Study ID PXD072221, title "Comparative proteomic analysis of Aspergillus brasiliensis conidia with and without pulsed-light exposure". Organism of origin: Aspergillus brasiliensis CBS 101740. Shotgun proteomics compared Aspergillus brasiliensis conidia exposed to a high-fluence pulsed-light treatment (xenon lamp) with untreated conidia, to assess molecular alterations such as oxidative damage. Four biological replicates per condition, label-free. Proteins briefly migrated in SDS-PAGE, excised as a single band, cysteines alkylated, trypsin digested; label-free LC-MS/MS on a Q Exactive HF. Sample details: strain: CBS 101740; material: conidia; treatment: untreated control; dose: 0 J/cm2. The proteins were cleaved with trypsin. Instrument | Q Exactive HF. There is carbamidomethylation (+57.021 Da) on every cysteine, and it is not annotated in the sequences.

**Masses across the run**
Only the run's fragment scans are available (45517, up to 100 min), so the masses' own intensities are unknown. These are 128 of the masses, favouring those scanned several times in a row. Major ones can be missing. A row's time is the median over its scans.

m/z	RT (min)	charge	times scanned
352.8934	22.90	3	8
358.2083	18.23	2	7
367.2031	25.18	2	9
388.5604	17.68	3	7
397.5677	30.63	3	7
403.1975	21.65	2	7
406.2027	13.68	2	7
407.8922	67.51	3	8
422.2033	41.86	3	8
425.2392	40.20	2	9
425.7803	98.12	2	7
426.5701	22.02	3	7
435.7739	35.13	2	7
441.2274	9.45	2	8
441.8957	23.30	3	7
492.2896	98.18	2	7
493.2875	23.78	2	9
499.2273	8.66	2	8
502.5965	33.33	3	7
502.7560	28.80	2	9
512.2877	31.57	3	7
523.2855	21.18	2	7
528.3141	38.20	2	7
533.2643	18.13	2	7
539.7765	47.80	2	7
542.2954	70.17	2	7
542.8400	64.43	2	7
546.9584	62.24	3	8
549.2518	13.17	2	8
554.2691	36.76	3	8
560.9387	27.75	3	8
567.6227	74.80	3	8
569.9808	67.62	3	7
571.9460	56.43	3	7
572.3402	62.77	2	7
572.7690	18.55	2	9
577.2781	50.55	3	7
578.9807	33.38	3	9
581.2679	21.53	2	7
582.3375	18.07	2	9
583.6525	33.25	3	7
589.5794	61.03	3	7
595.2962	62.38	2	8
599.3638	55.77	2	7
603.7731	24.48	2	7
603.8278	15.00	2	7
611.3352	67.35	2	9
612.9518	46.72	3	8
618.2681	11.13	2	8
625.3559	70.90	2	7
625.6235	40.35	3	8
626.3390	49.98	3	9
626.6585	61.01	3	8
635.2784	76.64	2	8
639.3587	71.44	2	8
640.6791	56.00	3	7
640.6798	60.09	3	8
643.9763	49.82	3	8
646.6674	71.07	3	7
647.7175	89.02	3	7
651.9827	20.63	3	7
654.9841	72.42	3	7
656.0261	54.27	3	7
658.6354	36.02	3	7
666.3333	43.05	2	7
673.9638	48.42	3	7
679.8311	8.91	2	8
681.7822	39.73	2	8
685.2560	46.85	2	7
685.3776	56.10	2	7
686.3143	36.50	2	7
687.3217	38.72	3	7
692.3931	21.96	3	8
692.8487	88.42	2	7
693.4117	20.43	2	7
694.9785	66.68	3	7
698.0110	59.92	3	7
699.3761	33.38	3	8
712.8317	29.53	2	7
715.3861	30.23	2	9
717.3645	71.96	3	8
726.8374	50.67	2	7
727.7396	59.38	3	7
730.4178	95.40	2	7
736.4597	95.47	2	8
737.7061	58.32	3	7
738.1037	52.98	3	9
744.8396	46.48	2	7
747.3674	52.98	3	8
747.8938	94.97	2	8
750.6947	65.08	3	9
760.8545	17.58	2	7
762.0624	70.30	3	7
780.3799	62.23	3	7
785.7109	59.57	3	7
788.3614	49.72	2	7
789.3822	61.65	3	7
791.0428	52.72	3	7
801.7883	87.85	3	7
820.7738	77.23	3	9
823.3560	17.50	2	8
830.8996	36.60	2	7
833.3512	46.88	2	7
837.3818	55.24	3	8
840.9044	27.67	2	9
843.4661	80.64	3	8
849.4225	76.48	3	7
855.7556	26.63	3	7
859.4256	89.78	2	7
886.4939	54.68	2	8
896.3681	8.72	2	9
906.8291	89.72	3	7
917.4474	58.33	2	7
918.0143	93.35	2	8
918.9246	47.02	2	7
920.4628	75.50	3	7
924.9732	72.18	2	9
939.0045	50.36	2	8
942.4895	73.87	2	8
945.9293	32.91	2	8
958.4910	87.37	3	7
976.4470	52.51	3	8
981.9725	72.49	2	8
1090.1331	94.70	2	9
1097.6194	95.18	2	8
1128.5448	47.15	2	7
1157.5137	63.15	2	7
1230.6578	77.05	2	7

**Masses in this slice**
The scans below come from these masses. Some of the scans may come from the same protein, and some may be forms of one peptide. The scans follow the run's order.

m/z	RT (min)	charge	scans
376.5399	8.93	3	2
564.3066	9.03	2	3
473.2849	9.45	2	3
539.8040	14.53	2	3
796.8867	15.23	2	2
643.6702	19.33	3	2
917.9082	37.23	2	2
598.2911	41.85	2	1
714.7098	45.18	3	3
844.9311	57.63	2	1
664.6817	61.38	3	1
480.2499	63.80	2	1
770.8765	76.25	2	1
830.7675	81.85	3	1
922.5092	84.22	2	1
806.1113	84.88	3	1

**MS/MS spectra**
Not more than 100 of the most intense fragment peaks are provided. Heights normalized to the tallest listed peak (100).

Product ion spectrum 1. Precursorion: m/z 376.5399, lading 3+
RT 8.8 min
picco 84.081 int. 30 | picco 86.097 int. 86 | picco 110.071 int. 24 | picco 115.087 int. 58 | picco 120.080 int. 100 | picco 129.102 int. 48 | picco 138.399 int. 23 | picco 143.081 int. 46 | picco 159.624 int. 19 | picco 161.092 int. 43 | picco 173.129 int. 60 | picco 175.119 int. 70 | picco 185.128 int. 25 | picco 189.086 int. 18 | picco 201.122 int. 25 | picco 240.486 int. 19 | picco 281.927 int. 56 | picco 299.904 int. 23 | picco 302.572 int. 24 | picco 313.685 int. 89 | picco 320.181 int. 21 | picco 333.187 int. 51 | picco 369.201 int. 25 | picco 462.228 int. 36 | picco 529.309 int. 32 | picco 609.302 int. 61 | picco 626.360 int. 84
Annotated peaks: 175.12 [y1] | 529.31 [y4] | 626.36 [y5] | 313.69 [y5^2] | 189.09 [b2] | 369.20 [y6-18^2] | 161.09 [a2] | 84.08 [imm. K-17] | 86.10 [imm. L/I]
Leading candidate: TSIAEPPKER, 90%

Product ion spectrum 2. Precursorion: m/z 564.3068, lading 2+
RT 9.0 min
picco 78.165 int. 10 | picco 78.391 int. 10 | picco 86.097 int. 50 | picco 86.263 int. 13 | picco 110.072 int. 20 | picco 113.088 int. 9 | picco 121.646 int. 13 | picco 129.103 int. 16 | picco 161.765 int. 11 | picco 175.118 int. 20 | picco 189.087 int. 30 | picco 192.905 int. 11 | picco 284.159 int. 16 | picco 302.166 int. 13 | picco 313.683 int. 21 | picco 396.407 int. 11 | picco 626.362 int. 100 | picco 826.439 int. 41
The same neutral mass as scan 1, in a different charge state and at about the same time. Recurring here: that scan's b2, y1, y5 and y5^2.
Annotated peaks: 175.12 [y1] | 626.36 [y5] | 313.68 [y5^2] | 826.44 [y7] | 189.09 [b2] | 302.17 [b3] | 284.16 [b3-18] | 86.10 [imm. L/I]
Leading candidate: TSIAEPPKER, 90%

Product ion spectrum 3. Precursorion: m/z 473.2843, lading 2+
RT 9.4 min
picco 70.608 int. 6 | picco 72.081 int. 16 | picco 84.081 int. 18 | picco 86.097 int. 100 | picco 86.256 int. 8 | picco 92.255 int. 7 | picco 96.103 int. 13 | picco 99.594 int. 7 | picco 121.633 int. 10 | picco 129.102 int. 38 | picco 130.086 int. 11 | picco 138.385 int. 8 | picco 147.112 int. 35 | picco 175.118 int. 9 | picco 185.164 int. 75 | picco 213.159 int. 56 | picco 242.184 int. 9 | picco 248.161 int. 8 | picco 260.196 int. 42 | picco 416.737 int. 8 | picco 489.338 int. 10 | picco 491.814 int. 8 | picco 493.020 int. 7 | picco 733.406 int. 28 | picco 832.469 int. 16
Annotated peaks: 147.11 [y1] | 248.16 [y2] | 489.34 [y4] | 733.41 [y6] | 832.47 [y7] | 416.74 [y7^2] | 213.16 [b2] | 129.10 [y1-18] | 130.09 [y1-17] | 185.16 [a2] | 242.18 [int KL] | 72.08 [imm. V] | 84.08 [imm. K-17] | 86.10 [imm. L/I]
Leading candidate: IVEDKLTK, 98%

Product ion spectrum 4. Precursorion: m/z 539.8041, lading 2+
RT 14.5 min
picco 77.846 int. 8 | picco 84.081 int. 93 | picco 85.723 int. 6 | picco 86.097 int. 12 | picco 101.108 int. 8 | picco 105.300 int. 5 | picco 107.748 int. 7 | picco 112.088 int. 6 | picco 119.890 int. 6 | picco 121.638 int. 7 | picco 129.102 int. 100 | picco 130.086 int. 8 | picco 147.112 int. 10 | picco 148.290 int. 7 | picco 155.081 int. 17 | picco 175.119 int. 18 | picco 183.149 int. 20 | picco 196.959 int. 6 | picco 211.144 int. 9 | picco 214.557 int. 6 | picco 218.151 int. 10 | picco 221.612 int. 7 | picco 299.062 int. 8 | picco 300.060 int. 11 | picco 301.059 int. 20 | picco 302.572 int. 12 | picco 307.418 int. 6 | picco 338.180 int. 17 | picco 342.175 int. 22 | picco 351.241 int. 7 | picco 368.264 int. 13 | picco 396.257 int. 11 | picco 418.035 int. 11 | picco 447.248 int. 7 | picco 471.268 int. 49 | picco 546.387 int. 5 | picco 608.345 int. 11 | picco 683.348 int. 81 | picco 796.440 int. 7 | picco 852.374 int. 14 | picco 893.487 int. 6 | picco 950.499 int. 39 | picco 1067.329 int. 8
Annotated peaks: 175.12 [y1] | 471.27 [y4] | 683.35 [y6] | 342.18 [y6^2] | 796.44 [y7] | 893.49 [y8] | 447.25 [y8^2] | 950.50 [y9] | 396.26 [b4] | 608.35 [b6] | 101.11 [a1] | 368.26 [a4] | 84.08 [imm. K-17] | 86.10 [imm. L/I] | 112.09 [imm. R-17]
Leading candidate: KGPLPDAPQR, 99%

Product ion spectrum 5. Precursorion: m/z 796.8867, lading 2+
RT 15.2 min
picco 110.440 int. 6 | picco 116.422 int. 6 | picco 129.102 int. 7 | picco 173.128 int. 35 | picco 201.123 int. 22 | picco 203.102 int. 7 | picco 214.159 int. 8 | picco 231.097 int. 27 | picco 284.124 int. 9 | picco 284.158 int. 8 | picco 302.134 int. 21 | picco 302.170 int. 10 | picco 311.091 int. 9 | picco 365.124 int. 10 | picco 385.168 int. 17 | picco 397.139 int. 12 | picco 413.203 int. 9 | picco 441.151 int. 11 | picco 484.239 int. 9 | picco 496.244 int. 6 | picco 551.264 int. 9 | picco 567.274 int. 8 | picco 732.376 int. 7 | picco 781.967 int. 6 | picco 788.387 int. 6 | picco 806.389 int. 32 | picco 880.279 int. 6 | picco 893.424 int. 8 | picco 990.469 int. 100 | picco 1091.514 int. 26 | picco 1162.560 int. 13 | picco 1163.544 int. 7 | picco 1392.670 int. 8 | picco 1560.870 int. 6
Annotated peaks: 551.26 [y5] | 806.39 [y8] | 893.42 [y9] | 990.47 [y10] | 1091.51 [y11] | 1162.56 [y12] | 1392.67 [y14] | 201.12 [b2] | 302.17 [b3] | 129.10 [y1-18] | 284.16 [b3-18] | 413.20 [b4-18] | 484.24 [b5-18] | 173.13 [a2] | 788.39 [p-17^2] | 203.10 [int TE-28] | 231.10 [int TE] | 284.12 [int TEA-18] | 302.13 [int TEA]
Leading candidate: TVTEATPSPSASTESK, 99%

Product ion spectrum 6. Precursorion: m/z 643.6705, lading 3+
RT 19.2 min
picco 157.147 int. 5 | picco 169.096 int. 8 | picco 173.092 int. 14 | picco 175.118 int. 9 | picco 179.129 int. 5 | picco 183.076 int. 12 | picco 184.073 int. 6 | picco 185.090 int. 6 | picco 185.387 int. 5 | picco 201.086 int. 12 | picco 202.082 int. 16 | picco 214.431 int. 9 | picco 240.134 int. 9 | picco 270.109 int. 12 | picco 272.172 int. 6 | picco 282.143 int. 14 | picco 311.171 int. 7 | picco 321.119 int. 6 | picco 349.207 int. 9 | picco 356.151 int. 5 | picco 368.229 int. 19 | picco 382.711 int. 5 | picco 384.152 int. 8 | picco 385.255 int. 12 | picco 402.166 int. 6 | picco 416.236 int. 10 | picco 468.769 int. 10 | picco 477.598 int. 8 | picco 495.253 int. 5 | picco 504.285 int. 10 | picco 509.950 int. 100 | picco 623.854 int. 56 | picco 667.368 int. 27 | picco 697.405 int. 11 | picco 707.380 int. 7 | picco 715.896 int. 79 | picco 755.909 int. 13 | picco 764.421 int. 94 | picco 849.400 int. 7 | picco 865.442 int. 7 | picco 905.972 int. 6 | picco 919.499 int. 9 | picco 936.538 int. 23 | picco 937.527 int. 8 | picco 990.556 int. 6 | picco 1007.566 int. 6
Annotated peaks: 175.12 [y1] | 272.17 [y2] | 697.41 [y6] | 349.21 [y6^2] | 936.54 [y9] | 468.77 [y9^2] | 1007.57 [y10] | 504.29 [y10^2] | 623.85 [y13^2] | 667.37 [y14^2] | 715.90 [y15^2] | 764.42 [y16^2] | 201.09 [b2] | 402.17 [b4] | 919.50 [y9-17] | 990.56 [y10-17] | 707.38 [y15-17^2] | 755.91 [y16-17^2] | 183.08 [b2-18] | 270.11 [b3-18] | 384.15 [b4-18] | 173.09 [a2] | 169.10 [int PA] | 184.07 [int SN-18] | 185.09 [int PS] | 202.08 [int SN] | 240.13 [int PAA] | 282.14 [int PPS] | 311.17 [int PAAA] | 495.25 [int PSPAAA]
Leading candidate: EASNPPSPAAAPAAPATRPR, 99%

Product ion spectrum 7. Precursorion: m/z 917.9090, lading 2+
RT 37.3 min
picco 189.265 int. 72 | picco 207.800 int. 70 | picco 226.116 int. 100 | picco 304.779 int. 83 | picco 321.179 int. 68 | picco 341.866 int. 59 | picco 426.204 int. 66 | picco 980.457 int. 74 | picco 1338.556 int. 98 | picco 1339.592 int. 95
Annotated peaks: 321.18 [y3] | 980.46 [y9] | 1338.56 [y13] | 226.12 [b3] | 426.20 [b5]
Leading candidate: AGPAEAGADDEGWSTVSSK, 90%

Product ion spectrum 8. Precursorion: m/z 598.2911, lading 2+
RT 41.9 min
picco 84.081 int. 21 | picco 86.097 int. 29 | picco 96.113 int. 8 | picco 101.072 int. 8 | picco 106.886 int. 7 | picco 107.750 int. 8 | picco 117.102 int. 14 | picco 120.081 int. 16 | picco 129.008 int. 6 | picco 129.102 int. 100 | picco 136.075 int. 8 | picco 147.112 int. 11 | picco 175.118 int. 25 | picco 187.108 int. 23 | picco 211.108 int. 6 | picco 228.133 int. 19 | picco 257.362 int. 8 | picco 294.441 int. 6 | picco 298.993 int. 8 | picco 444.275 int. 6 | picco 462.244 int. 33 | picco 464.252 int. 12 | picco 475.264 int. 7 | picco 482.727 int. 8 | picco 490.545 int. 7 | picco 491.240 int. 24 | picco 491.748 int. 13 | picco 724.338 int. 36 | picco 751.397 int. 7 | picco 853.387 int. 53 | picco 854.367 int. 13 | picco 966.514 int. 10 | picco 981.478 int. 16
Annotated peaks: 175.12 [y1] | 462.24 [y3] | 724.34 [y5] | 853.39 [y6] | 981.48 [y7] | 491.24 [y7^2] | 482.73 [y7-17^2] | 187.11 [a2] | 84.08 [imm. K-17] | 120.08 [imm. F]
Leading candidate: DVKEFDWTR, 99%

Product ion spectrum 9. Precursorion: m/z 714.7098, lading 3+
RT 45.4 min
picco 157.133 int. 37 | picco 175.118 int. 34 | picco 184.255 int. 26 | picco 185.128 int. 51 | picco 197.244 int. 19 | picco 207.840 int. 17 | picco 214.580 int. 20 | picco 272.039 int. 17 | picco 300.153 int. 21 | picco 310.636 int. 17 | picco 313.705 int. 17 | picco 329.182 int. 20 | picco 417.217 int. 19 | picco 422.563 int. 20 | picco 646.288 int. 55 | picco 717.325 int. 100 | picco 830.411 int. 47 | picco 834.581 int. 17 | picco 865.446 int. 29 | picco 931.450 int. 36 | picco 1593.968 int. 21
Annotated peaks: none
Leading candidate: not identified

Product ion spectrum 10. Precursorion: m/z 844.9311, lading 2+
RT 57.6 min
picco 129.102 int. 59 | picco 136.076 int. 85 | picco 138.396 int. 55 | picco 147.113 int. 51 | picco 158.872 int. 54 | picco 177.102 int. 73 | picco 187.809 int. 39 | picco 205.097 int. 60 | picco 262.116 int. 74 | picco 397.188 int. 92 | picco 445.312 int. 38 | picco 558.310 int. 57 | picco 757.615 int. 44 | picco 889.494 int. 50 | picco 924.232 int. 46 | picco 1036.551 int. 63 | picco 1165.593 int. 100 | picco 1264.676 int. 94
Annotated peaks: 147.11 [y1] | 445.31 [y4] | 889.49 [y8] | 1036.55 [y9] | 1165.59 [y10] | 1264.68 [y11] | 205.10 [b2] | 262.12 [b3] | 129.10 [y1-18] | 177.10 [a2] | 136.08 [imm. Y]
Leading candidate: GFGYVEFETVDGLKK, 99%

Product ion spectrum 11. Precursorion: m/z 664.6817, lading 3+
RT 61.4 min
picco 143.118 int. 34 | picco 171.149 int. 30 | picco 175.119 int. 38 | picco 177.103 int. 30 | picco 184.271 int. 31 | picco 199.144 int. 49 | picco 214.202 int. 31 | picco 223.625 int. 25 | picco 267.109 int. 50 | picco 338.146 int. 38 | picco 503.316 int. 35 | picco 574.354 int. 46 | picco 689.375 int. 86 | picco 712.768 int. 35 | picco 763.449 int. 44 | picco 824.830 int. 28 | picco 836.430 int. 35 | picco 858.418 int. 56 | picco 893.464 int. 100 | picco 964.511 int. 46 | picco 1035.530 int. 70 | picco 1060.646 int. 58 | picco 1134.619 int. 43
Annotated peaks: none
Leading candidate: no peptide assigned

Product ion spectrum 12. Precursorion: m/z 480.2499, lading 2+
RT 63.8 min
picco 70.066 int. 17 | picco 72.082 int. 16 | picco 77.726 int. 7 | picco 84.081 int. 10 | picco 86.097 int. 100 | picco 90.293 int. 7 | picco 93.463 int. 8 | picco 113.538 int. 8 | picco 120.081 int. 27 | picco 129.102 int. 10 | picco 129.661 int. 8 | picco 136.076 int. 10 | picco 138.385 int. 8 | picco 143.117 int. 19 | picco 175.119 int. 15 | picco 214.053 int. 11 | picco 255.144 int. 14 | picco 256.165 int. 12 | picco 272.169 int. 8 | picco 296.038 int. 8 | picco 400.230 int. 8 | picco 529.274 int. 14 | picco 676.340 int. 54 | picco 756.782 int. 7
Annotated peaks: 175.12 [y1] | 272.17 [y2] | 400.23 [y3] | 529.27 [y4] | 676.34 [y5] | 255.14 [y2-17] | 256.17 [a3] | 70.07 [imm. P] | 86.10 [imm. L/I] | 120.08 [imm. F]
Leading candidate: (ac)-AGIFEQPR, 99%

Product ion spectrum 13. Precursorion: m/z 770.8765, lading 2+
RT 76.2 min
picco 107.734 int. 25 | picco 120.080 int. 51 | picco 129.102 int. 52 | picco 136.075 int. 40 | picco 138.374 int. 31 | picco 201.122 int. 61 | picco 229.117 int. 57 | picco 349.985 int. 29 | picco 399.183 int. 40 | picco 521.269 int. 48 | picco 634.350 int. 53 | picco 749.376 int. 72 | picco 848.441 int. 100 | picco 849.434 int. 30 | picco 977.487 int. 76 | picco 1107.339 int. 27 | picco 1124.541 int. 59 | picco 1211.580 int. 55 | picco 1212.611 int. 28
Annotated peaks: 521.27 [y5] | 634.35 [y6] | 749.38 [y7] | 848.44 [y8] | 977.49 [y9] | 1124.54 [y10] | 1211.58 [y11] | 229.12 [b2] | 399.18 [b4-18] | 201.12 [a2] | 120.08 [imm. F]
Leading candidate: DLTSFEVDLGTTSR, 99%

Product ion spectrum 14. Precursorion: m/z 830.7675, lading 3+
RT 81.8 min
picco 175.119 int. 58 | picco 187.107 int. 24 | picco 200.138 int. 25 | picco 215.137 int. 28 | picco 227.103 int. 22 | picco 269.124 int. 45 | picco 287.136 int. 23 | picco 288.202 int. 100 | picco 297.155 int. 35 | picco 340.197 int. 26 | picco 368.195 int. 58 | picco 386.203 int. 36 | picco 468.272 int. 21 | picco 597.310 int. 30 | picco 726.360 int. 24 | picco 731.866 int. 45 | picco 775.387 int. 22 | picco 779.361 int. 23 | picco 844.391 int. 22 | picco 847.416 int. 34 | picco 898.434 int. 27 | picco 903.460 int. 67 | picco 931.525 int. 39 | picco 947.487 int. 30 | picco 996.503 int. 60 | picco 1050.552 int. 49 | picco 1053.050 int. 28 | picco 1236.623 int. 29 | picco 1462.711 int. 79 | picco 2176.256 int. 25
Annotated peaks: 175.12 [y1] | 288.20 [y2] | 775.39 [y7] | 1050.55 [y9] | 1236.62 [y10] | 1462.71 [y12] | 731.87 [y12^2] | 903.46 [y15^2] | 996.50 [y17^2] | 1053.05 [y18^2] | 287.14 [b4] | 386.20 [b5] | 269.12 [b4-18] | 368.20 [b5-18] | 187.11 [int SV] | 215.14 [int LT] | 227.10 [int EP]
Leading candidate: AGASVISVLTEPEWFKGSIDDLR, 90%

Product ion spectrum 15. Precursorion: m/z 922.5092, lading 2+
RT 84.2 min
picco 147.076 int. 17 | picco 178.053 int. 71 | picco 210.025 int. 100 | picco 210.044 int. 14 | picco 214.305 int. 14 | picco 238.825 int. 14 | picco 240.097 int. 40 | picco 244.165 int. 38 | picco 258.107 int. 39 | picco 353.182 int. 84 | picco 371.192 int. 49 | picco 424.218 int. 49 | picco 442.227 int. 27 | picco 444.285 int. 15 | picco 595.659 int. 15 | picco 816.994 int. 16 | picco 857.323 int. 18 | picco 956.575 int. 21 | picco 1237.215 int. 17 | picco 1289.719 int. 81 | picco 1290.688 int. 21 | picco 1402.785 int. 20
Annotated peaks: 244.17 [y2] | 444.29 [y4] | 956.58 [y9] | 1289.72 [y12] | 1402.79 [y13] | 258.11 [b2] | 371.19 [b3] | 442.23 [b4] | 240.10 [b2-18] | 353.18 [b3-18] | 424.22 [b4-18]
Leading candidate: EQLAIGEFAQSLLTVPK, 90%

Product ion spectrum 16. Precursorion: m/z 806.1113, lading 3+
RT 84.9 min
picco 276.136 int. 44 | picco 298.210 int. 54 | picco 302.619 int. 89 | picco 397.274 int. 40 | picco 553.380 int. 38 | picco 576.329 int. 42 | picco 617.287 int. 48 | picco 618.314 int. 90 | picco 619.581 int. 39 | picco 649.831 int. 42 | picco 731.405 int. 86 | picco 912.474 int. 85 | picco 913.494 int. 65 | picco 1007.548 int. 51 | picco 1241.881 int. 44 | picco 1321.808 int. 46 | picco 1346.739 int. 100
Annotated peaks: 618.31 [y5] | 731.41 [y6] | 1007.55 [y8] | 1346.74 [y11] | 298.21 [b3] | 397.27 [b4] | 553.38 [b6]
Leading candidate: ALLVGVFQNQPLEYILSQQQK, 90%

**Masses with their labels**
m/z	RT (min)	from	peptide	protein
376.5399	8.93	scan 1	TSIAEPPKER	RRM domain-containing protein (A0A1L9U5H6)
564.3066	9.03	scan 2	TSIAEPPKER	RRM domain-containing protein (A0A1L9U5H6)
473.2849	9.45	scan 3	IVEDKLTK	RRM domain-containing protein (A0A1L9U5H6)
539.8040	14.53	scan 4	KGPLPDAPQR	RRM domain-containing protein (A0A1L9U5H6)
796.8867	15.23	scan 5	TVTEATPSPSASTESK	RRM domain-containing protein (A0A1L9U5H6)
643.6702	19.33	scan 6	EASNPPSPAAAPAAPATRPR	RRM domain-containing protein (A0A1L9U5H6)
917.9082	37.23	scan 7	AGPAEAGADDEGWSTVSSK	RRM domain-containing protein (A0A1L9U5H6)
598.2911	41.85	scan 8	DVKEFDWTR	RRM domain-containing protein (A0A1L9U5H6)
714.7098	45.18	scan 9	unknown	-
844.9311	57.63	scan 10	GFGYVEFETVDGLKK	RRM domain-containing protein (A0A1L9U5H6)
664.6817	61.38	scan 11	unknown	-
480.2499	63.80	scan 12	(ac)-AGIFEQPR	T-complex protein 1 subunit alpha (A0A1L9U5E9)
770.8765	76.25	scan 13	DLTSFEVDLGTTSR	Multifunctional tryptophan biosynthesis protein (A0A1L9UPJ7)
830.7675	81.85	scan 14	AGASVISVLTEPEWFKGSIDDLR	Multifunctional tryptophan biosynthesis protein (A0A1L9UPJ7)
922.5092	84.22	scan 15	EQLAIGEFAQSLLTVPK	T-complex protein 1 subunit alpha (A0A1L9U5E9)
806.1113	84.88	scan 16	ALLVGVFQNQPLEYILSQQQK	Multifunctional tryptophan biosynthesis protein (A0A1L9UPJ7)

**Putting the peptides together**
- Scans 1, 2, 3, 4, 5, 6, 7, 8 and 10: 8 peptides of RRM domain-containing protein (ASPBRDRAFT_59357, A0A1L9U5H6). These scans cover residues 110-117, 121-135, 151-179, 297-316, 323-338 and 466-484 of its 496 residues.
- Scans 12 and 15: 2 peptides of T-complex protein 1 subunit alpha (ASPBRDRAFT_200508, A0A1L9U5E9). These scans cover residues 2-9 and 443-459 of its 566 residues.
- Scans 13, 14 and 16: 3 peptides of Multifunctional tryptophan biosynthesis protein (ASPBRDRAFT_149325, A0A1L9UPJ7). These scans cover residues 339-361, 452-465 and 621-641 of its 770 residues.